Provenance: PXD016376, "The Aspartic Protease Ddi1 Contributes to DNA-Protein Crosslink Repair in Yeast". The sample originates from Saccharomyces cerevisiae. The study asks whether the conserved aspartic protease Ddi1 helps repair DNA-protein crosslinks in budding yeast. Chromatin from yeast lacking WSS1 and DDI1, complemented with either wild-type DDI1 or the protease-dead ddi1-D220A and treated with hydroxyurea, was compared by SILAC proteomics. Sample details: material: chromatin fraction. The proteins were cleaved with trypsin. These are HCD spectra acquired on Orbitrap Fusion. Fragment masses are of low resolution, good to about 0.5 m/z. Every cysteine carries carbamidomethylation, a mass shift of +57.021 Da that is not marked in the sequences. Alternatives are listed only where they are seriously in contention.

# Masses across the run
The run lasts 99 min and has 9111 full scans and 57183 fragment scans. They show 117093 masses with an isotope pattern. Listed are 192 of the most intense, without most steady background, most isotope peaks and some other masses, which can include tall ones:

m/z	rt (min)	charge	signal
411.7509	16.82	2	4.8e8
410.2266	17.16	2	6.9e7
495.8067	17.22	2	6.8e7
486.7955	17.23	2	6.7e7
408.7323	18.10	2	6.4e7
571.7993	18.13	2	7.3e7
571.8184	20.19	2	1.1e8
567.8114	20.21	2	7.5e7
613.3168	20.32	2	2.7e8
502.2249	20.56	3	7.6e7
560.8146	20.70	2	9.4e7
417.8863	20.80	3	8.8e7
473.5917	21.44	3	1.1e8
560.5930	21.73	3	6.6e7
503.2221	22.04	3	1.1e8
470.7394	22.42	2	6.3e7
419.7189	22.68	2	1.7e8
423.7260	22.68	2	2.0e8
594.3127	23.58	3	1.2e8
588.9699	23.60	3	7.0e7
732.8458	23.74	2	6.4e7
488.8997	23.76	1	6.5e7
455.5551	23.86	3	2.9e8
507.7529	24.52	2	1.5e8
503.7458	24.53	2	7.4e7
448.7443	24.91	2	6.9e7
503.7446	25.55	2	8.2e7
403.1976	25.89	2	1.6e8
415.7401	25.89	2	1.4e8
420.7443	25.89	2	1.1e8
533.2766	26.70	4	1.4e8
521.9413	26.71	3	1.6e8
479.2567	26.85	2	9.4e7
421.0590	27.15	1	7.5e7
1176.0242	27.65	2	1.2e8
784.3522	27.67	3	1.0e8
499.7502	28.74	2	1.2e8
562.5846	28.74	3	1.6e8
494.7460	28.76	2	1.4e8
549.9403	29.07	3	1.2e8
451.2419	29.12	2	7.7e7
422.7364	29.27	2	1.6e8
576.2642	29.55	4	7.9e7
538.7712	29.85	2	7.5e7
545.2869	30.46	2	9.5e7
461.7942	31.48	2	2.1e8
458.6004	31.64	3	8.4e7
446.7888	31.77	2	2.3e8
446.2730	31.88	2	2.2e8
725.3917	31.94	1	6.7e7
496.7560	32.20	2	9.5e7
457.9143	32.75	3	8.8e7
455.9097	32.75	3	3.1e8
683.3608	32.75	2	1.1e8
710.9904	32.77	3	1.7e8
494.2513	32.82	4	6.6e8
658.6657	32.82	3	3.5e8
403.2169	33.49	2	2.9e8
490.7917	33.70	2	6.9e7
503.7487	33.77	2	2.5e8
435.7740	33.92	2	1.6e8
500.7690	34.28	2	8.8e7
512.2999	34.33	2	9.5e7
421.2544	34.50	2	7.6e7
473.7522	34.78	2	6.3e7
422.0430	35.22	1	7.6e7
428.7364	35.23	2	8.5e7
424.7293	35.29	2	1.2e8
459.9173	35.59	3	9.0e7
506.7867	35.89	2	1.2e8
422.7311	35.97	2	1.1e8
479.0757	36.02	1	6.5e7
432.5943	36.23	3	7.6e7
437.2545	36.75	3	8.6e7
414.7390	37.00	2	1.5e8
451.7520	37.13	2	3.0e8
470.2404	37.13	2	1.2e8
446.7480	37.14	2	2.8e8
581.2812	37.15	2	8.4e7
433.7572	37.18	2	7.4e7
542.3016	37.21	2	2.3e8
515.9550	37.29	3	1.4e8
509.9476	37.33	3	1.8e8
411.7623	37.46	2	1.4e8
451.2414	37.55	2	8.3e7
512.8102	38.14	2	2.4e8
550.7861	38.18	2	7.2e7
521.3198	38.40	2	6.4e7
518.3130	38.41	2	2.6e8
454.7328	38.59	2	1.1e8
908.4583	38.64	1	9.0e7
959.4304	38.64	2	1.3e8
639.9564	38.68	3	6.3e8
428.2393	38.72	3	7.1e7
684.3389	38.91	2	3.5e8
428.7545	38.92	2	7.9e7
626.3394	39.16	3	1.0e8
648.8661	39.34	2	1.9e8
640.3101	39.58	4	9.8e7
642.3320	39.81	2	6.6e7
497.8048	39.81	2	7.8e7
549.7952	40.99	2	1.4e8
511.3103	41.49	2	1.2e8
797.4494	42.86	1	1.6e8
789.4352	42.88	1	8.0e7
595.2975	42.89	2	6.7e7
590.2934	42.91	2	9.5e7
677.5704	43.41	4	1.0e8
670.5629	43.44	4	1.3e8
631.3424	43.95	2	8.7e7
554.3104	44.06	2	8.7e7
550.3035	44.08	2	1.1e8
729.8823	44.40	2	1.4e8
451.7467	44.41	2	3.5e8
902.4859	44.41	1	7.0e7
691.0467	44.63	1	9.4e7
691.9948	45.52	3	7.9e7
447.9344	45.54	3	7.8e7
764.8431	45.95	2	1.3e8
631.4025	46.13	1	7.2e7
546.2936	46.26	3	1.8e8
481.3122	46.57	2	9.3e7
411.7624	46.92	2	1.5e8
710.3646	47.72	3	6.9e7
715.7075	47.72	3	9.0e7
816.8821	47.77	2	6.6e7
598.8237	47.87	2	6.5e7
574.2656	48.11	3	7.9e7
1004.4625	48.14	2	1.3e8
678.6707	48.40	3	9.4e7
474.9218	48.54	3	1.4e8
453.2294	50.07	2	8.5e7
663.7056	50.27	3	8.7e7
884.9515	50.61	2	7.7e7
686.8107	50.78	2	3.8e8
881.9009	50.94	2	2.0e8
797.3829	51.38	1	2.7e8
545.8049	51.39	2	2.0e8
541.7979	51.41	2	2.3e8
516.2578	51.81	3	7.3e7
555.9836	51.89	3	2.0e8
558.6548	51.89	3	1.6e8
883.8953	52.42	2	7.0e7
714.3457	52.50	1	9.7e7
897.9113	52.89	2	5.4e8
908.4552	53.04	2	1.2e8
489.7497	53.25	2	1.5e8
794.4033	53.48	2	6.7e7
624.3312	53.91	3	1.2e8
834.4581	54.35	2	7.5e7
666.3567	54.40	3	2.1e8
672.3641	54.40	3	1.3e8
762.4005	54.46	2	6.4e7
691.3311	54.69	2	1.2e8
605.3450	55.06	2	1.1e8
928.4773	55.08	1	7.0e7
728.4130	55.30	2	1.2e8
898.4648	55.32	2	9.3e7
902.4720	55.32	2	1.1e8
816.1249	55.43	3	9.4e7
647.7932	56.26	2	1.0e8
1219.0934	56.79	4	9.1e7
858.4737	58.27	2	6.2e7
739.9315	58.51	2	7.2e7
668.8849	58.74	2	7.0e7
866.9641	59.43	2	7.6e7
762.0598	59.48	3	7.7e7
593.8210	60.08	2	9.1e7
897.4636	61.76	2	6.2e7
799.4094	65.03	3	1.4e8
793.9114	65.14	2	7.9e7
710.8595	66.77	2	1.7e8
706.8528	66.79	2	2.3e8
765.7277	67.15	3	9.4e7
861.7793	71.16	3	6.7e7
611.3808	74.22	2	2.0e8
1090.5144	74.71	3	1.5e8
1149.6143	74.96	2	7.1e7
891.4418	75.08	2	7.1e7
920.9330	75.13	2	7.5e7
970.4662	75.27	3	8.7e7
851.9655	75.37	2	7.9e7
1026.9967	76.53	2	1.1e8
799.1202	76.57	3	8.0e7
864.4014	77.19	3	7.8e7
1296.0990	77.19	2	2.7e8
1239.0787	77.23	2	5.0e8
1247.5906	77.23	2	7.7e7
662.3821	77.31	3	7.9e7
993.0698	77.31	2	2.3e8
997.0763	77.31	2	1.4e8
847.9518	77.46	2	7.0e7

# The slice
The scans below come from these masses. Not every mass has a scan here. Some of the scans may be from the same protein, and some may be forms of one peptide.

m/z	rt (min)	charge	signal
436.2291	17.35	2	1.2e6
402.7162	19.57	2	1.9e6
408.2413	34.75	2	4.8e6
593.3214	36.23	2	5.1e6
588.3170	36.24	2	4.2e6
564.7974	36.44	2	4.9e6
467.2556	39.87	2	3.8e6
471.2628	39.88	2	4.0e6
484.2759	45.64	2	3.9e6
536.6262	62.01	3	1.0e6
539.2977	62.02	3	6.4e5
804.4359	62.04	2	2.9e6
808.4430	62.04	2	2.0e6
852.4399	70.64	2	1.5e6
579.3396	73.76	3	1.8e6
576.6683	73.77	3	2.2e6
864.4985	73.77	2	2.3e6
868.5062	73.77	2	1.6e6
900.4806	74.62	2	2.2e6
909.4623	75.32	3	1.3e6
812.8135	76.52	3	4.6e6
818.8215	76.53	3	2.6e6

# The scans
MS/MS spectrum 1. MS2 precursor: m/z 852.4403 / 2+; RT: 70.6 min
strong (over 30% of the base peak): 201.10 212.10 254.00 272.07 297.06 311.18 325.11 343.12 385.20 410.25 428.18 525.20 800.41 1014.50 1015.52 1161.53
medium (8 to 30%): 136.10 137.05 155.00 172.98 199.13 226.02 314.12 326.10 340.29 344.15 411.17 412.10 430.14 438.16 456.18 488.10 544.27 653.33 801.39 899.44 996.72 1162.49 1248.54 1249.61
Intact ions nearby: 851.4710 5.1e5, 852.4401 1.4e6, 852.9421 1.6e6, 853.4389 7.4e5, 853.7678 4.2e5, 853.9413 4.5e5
Ion assignments:
155.00: y1 +K(+8)
212.10: y2 +G
311.18: y3 +V
410.25: y4 +V
653.33: y6 +QD
800.41: y7 +F
899.44: y8 +V
1014.50: y9 +D
1161.53: y10 +F
1248.54: y11 +S
201.10: b2 +EA
272.07: b3 +A
343.12: b4 +A
456.18: b5 +L
254.00: b3-H2O
325.11: b4-H2O
438.16: b5-H2O
172.98: a2
428.18: a5
525.20: y5 or b6-H2O
801.39: y7 13C
1015.52: y9 13C
1249.61: y11 13C
Best candidate: EAAALSFDVFQDVVGK(+8)
Reliability: 0.99
Alternative assignments: none found

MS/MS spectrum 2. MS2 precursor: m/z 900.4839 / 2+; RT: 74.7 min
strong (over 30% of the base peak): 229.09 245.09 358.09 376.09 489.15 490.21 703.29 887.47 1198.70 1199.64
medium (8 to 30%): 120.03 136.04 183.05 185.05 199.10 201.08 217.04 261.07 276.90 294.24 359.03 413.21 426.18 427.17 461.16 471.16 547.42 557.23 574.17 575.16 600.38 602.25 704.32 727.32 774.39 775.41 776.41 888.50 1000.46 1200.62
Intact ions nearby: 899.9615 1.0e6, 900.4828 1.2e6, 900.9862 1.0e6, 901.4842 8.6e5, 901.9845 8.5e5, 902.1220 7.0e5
Ion assignments:
185.05: y1 +R(+10)
547.42: y4 +TNF
703.29: y6 +GV
774.39: y7 +A
887.47: y8 +L
1000.46: y9 +I
1198.70: y11 +PT
229.09: b2 +LD
358.09: b3 +E
489.15: b4 +M
602.25: b5 +L
471.16: b4-H2O
201.08: a2
461.16: a4
574.17: a5
120.03: F immonium
359.03: b3 13C
490.21: b4 13C
775.41: y7 13C
888.50: y8 13C
1199.64: y11 13C
Best candidate: LDEMLPTILAGVTNFR(+10)
Reliability: 0.99
Alternative assignments: none found

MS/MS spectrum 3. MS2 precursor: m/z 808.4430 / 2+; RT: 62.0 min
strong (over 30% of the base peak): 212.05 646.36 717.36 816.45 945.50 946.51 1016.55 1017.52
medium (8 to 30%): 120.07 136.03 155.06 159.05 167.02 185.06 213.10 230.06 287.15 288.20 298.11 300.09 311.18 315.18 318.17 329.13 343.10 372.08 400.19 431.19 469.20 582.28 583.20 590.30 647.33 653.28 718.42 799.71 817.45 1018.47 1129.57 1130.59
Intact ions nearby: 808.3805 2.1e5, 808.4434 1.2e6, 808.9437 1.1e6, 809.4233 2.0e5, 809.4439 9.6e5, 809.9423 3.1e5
Ion assignments:
155.06: y1 +K(+8)
318.17: y2 +Y
431.19: y3 +L
646.36: y6 +GSA
717.36: y7 +A
816.45: y8 +V
945.50: y9 +E
1016.55: y10 +A
1129.57: y11 +L
159.05: b2 +AS
230.06: b3 +A
343.10: b4 +L
400.19: b5 +G
300.09: y2-H2O
212.05: b3-H2O
469.20: b6-H2O
582.28: b7-H2O
653.28: b8-H2O
315.18: a4
799.71: prec-H2O++
136.03: Y immonium
647.33: y6 13C
718.42: y7 13C
946.51: y9 13C
1017.52: y10 13C
Best candidate: ASALGSLAEVAGSALYK(+8)
Reliability: 0.99
Alternative assignments: none found

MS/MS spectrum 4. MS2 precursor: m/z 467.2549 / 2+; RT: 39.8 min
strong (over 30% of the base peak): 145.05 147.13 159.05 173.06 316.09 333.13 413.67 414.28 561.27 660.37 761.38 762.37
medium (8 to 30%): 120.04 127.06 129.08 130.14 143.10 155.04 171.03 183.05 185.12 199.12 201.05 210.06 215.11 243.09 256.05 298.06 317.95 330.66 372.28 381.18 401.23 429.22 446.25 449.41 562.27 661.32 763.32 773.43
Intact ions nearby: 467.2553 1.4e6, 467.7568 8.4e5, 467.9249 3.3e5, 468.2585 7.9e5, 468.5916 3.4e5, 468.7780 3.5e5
Ion assignments:
147.13: y1 +K
333.13: y2 +W
446.25: y3 +I
561.27: y4 +D
660.37: y5 +V
330.66: y5++
761.38: y6 +T
381.18: y6++
173.06: b2 +AT
129.08: y1-H2O
429.22: y3-NH3
155.04: b2-H2O
256.05: b3-H2O
145.05: a2
159.05: W immonium
562.27: y4 13C
661.32: y5 13C
762.37: y6 13C
Best candidate: ATTVDIWK
Reliability: 0.99
Alternative assignments: none found

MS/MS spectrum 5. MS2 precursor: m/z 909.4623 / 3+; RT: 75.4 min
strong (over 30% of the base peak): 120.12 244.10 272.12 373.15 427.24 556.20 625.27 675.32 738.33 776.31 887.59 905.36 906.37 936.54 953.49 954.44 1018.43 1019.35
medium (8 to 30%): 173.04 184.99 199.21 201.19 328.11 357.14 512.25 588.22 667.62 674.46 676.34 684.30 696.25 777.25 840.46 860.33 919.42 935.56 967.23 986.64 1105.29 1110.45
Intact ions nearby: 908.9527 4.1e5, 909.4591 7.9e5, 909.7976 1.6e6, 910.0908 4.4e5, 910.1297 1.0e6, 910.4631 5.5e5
Ion assignments:
184.99: y1 +R(+10)
272.12: y2 +S
588.22: y5 +NSD
675.32: y6 +S
776.31: y7 +T
905.36: y8 +E
1018.43: y9 +I
674.46: y12++ +ESL
887.59: y16++
328.11: b4
512.25: b6 +AL
840.46: b9 +SQL
953.49: b10 +L
967.23: b19-H2O++
676.34: y6 13C
777.25: y7 13C
906.37: y8 13C
1019.35: y9 13C
Best candidate: VGGNALSQLLPSLEESLIETSNSDSR(+10)
Reliability: 0.90
Alternative assignments: none found

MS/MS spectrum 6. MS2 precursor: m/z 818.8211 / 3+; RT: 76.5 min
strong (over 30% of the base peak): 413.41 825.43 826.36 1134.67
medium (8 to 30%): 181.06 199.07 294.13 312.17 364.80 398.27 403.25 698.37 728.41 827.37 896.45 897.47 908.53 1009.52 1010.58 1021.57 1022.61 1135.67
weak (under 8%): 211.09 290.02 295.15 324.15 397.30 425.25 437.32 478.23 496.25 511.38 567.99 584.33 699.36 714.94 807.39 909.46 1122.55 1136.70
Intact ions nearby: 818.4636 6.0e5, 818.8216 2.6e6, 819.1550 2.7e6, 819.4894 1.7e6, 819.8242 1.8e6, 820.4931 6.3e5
Ion assignments:
403.25: y3 +AFR(+10)
728.41: y6 +PID
364.80: y6++
825.43: y7 +P
413.41: y7++
896.45: y8 +A
1009.52: y9 +L
1122.55: y10 +L
698.37: b6
398.27: b7++ +P
908.53: b8 +I
1021.57: b9 +L
511.38: b9++
1134.67: b10 +I
567.99: b10++
807.39: y7-H2O
699.36: b6 13C
826.36: y7 13C
897.47: y8 13C
909.46: b8 13C
1010.58: y9 13C
1022.61: b9 13C
Best candidate: K(+8)SDVIFPILIPTLLAPPIDAFR(+10)
Reliability: 0.99
Alternative assignments: none found

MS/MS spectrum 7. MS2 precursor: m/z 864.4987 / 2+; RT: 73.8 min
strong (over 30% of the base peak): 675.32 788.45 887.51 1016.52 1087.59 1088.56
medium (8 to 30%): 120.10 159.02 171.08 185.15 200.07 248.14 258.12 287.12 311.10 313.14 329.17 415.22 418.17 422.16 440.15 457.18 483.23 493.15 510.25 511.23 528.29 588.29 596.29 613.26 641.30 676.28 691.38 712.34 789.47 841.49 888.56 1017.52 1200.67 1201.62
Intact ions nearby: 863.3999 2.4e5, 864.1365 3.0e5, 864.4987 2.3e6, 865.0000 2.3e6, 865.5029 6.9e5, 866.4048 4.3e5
Ion assignments:
248.14: y2 +TK
418.17: y4 +GL
588.29: y6 +GL
675.32: y7 +S
788.45: y8 +I
887.51: y9 +V
1016.52: y10 +E
1087.59: y11 +A
1200.67: y12 +L
171.08: b2 +LG
258.12: b3 +S
329.17: b4 +A
457.18: b5 +Q
528.29: b6 +A
641.30: b7 +L
712.34: b8 +A
841.49: b9 +E
691.38: y14-H2O++
311.10: b4-H2O
440.15: b5-NH3
510.25: b6-H2O
613.26: a7
676.28: y7 13C
789.47: y8 13C
888.56: y9 13C
1017.52: y10 13C
1088.56: y11 13C
1201.62: y12 13C
Best candidate: LGSAQALAEVISGLGLTK
Reliability: 0.99
Alternative assignments: none found

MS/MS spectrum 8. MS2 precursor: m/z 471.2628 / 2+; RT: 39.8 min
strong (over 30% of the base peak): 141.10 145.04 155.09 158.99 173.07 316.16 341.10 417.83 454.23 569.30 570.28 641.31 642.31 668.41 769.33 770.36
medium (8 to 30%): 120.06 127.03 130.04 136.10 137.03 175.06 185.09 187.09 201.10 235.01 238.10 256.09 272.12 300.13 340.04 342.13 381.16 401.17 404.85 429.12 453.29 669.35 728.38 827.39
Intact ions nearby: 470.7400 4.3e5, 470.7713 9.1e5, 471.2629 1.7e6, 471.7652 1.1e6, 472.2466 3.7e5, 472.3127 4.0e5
Against scan 4, the neutral mass is about 8.02 Da heavier. Shared peaks include that scan's b2. Shifted by that mass: that scan's y1 to 155.09, y2 to 341.10, y3 to 454.23, y4 to 569.30, y5 to 668.41.
Ion assignments:
155.09: y1 +K(+8)
341.10: y2 +W
454.23: y3 +I
569.30: y4 +D
668.41: y5 +V
769.33: y6 +T
173.07: b2 +AT
137.03: y1-H2O
256.09: b3-H2O
145.04: a2
158.99: W immonium
669.35: y5 13C
770.36: y6 13C
Best candidate: ATTVDIWK(+8)
Reliability: 0.99
Alternative assignments: none found

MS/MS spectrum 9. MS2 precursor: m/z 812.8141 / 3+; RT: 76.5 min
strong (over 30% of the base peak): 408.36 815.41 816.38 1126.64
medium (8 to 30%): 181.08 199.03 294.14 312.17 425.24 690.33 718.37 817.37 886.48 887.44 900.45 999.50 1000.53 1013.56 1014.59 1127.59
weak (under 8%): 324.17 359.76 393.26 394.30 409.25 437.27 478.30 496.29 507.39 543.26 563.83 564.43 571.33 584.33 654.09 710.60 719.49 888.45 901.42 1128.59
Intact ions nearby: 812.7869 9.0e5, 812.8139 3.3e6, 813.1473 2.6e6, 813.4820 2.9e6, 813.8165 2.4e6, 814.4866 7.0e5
Ion assignments:
393.26: y3 +AFR
718.37: y6 +PID
359.76: y6++
815.41: y7 +P
408.36: y7++
886.48: y8 +A
999.50: y9 +L
543.26: b5
690.33: b6 +F
900.45: b8 +PI
1013.56: b9 +L
507.39: b9++
1126.64: b10 +I
563.83: b10++
199.03: b2-NH3
654.09: b12-H2O++
710.60: b13-H2O++
816.38: y7 13C
887.44: y8 13C
901.42: b8 13C
1000.53: y9 13C
1014.59: b9 13C
1127.59: b10 13C
Best candidate: KSDVIFPILIPTLLAPPIDAFR
Reliability: 0.99
Alternative assignments: none found

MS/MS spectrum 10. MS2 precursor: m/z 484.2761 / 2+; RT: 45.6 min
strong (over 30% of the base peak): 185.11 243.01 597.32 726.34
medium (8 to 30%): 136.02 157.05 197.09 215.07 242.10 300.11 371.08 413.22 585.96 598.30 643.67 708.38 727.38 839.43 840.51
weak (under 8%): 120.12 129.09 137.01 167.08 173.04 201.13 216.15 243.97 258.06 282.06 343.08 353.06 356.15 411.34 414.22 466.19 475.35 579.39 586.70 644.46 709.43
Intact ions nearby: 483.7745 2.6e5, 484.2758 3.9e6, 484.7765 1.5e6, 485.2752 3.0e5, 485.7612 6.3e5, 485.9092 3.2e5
Ion assignments:
185.11: y1 +R(+10)
300.11: y2 +D
413.22: y3 +L
243.01: y4++ +A
597.32: y5 +L
726.34: y6 +E
839.43: y7 +L
129.09: b2 +GA
242.10: b3 +L
371.08: b4 +E
167.08: y1-H2O
282.06: y2-H2O
579.39: y5-H2O
708.38: y6-H2O
353.06: b4-H2O
343.08: a4
475.35: prec-H2O++
414.22: y3 13C
598.30: y5 13C
727.38: y6 13C
840.51: y7 13C
Best candidate: GALELALDR(+10)
Reliability: 0.99
Alternative assignments: none found

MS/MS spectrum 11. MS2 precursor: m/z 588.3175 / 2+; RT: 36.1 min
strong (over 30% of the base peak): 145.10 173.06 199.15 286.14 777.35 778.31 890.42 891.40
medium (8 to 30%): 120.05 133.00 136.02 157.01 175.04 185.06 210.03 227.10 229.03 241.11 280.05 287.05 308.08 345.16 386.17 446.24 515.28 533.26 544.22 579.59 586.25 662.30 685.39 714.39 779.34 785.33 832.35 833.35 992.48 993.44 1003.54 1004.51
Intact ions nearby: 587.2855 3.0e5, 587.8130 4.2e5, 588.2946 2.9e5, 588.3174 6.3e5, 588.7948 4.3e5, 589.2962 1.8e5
Ion assignments:
175.04: y1 +R
446.24: y4 +ATV
533.26: y5 +S
662.30: y6 +E
777.35: y7 +D
890.42: y8 +I
1003.54: y9 +L
173.06: b2 +TA
286.14: b3 +L
157.01: y1-H2O
515.28: y5-H2O
145.10: a2
579.59: prec-H2O++
778.31: y7 13C
1004.51: y9 13C
Best candidate: TALIDESATVR
Reliability: 0.99
Alternative assignments: none found

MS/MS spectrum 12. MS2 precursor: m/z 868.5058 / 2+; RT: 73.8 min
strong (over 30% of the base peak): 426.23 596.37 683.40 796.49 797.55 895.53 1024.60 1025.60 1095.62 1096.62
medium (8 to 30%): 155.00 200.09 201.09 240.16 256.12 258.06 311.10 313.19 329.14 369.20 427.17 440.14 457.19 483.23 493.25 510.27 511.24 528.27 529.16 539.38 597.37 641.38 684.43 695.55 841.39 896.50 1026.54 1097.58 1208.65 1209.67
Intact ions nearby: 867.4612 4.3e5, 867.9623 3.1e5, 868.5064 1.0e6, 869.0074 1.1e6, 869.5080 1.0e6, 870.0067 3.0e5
Against scan 7, this peptide measures about 8.01 Da heavier. Recurring here: scan 7's b3, b4, b5, b6, b7 and b9. Shifted by that mass: scan 7's y2 to 256.12, y4 to 426.23, y6 to 596.37, y7 to 683.40, y8 to 796.49.
Ion assignments:
155.00: y1 +K(+8)
256.12: y2 +T
369.20: y3 +L
426.23: y4 +G
539.38: y5 +L
596.37: y6 +G
683.40: y7 +S
796.49: y8 +I
895.53: y9 +V
1024.60: y10 +E
1095.62: y11 +A
1208.65: y12 +L
258.06: b3 +LGS
329.14: b4 +A
457.19: b5 +Q
528.27: b6 +A
641.38: b7 +L
841.39: b9 +AE
240.16: b3-H2O
311.10: b4-H2O
440.14: b5-NH3
510.27: b6-H2O
695.55: y14-H2O++ or b8-NH3
427.17: y4 13C
597.37: y6 13C
797.55: y8 13C
1025.60: y10 13C
1096.62: y11 13C
Best candidate: LGSAQALAEVISGLGLTK(+8)
Reliability: 0.99
Alternative assignments: none found

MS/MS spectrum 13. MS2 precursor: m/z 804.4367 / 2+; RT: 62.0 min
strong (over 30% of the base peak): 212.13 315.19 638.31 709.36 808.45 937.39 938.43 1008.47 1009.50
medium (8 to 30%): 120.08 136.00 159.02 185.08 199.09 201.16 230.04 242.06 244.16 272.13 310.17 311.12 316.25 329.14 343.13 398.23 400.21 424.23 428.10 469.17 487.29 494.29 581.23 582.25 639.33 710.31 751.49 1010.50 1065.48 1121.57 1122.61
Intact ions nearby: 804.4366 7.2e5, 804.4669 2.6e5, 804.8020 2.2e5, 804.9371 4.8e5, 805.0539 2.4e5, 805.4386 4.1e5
Against scan 3, this peptide measures about 8.01 Da lighter. The peaks in common include that scan's b2, b3, b4 and b5. Moved by the same mass: that scan's y2 to 310.17, y6 to 638.31, y7 to 709.36, y8 to 808.45, y9 to 937.39.
Ion assignments:
310.17: y2 +YK
494.29: y4 +AL
581.23: y5 +S
638.31: y6 +G
709.36: y7 +A
808.45: y8 +V
937.39: y9 +E
1008.47: y10 +A
1121.57: y11 +L
159.02: b2 +AS
230.04: b3 +A
343.13: b4 +L
400.21: b5 +G
487.29: b6 +S
212.13: b3-H2O
469.17: b6-H2O
582.25: b7-H2O
315.19: a4
136.00: Y immonium
639.33: y6 13C
710.31: y7 13C
1009.50: y10 13C
Best candidate: ASALGSLAEVAGSALYK
Reliability: 0.98
Alternative assignments: none found

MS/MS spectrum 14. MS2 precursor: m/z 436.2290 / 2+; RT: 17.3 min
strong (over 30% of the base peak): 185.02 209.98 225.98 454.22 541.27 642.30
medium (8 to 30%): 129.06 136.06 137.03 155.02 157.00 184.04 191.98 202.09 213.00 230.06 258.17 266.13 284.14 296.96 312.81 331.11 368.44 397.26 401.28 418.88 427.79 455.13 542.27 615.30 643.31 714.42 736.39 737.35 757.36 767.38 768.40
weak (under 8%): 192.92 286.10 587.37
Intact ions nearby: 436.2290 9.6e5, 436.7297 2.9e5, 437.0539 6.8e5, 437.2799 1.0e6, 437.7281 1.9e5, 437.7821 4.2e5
Ion assignments:
185.02: y1 +R(+10)
284.14: y2 +V
397.26: y3 +I
454.22: y4 +G
541.27: y5 +S
642.30: y6 +T
757.36: y7 +D
230.06: b2 +ND
331.11: b3 +T
266.13: y2-H2O
213.00: b2-NH3
202.09: a2
455.13: y4 13C
542.27: y5 13C
643.31: y6 13C
Best candidate: NDTSGIVR(+10)
Reliability: 0.99
Alternative assignments: none found

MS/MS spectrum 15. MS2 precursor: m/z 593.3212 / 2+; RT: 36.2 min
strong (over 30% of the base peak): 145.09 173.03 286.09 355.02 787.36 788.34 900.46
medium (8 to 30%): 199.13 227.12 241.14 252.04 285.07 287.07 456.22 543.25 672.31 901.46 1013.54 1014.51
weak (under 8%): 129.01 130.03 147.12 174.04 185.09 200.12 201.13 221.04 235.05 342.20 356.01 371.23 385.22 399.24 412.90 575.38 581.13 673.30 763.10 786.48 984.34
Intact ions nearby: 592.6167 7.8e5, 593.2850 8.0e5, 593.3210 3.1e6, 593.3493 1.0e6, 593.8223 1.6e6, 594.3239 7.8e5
Relative to scan 11, the neutral mass is about 10.01 Da heavier. The peaks in common include that scan's b2 and b3. Shifted by that mass: that scan's y1 to 185.09, y4 to 456.22, y5 to 543.25, y6 to 672.31, y7 to 787.36.
Ion assignments:
185.09: y1 +R(+10)
385.22: y3 +TV
456.22: y4 +A
543.25: y5 +S
672.31: y6 +E
787.36: y7 +D
900.46: y8 +I
1013.54: y9 +L
173.03: b2 +TA
286.09: b3 +L
399.24: b4 +I
145.09: a2
371.23: a4
673.30: y6 13C
788.34: y7 13C
901.46: y8 13C
1014.51: y9 13C
Best candidate: TALIDESATVR(+10)
Reliability: 0.99
Alternative assignments: none found

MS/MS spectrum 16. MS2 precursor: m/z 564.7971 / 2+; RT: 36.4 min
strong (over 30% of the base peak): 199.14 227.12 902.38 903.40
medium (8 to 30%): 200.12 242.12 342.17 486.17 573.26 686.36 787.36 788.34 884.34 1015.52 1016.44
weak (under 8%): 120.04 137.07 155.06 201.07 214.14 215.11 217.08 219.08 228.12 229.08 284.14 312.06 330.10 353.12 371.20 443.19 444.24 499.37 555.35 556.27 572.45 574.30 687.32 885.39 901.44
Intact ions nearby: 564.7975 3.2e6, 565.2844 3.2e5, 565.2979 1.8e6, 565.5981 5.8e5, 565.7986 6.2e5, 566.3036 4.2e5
Ion assignments:
155.06: y1 +K(+8)
242.12: y2 +S
371.20: y3 +E
486.17: y4 +D
573.26: y5 +S
686.36: y6 +L
787.36: y7 +T
902.38: y8 +D
1015.52: y9 +L
227.12: b2 +LL
342.17: b3 +D
443.19: b4 +T
137.07: y1-H2O
353.12: y3-H2O
555.35: y5-H2O
884.34: y8-H2O
199.14: a2
574.30: y5 13C
687.32: y6 13C
788.34: y7 13C
903.40: y8 13C
1016.44: y9 13C
Best candidate: LLDTLSDESK(+8)
Reliability: 0.99
Alternative assignments: none found

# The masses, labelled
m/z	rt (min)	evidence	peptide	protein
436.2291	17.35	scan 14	NDTSGIVR(+10)	GCN1
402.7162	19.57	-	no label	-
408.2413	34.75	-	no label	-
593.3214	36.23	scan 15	TALIDESATVR(+10)	GCN1
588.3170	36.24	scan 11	TALIDESATVR	GCN1
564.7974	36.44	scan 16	LLDTLSDESK(+8)	GCN1
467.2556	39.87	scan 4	ATTVDIWK	GCN1
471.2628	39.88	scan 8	ATTVDIWK(+8)	GCN1
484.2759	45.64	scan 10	GALELALDR(+10)	GCN1
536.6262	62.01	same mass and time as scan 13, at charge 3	ASALGSLAEVAGSALYK	GCN1
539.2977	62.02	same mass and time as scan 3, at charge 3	ASALGSLAEVAGSALYK(+8)	GCN1
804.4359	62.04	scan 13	ASALGSLAEVAGSALYK	GCN1
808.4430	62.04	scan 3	ASALGSLAEVAGSALYK(+8)	GCN1
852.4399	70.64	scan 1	EAAALSFDVFQDVVGK(+8)	GCN1
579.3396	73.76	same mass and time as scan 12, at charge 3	LGSAQALAEVISGLGLTK(+8)	GCN1
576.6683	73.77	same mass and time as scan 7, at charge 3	LGSAQALAEVISGLGLTK	GCN1
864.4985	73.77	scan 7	LGSAQALAEVISGLGLTK	GCN1
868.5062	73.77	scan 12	LGSAQALAEVISGLGLTK(+8)	GCN1
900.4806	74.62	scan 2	LDEMLPTILAGVTNFR(+10)	GCN1
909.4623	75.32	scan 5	VGGNALSQLLPSLEESLIETSNSDSR(+10)	GCN1
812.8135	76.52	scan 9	KSDVIFPILIPTLLAPPIDAFR	GCN1
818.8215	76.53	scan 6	K(+8)SDVIFPILIPTLLAPPIDAFR(+10)	GCN1

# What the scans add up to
- Scans 1, 2, 3, 4, 5, 6, 7, 8, 9, 10, 11, 12, 13, 14, 15 and 16: 11 peptides of eIF-2-alpha kinase activator GCN1 (GCN1, P33892). These scans cover residues 1650-1659, 1664-1697, 1839-1854, 1901-1926, 1958-1984, 2018-2056 and 2080-2088 of its 2672 residues.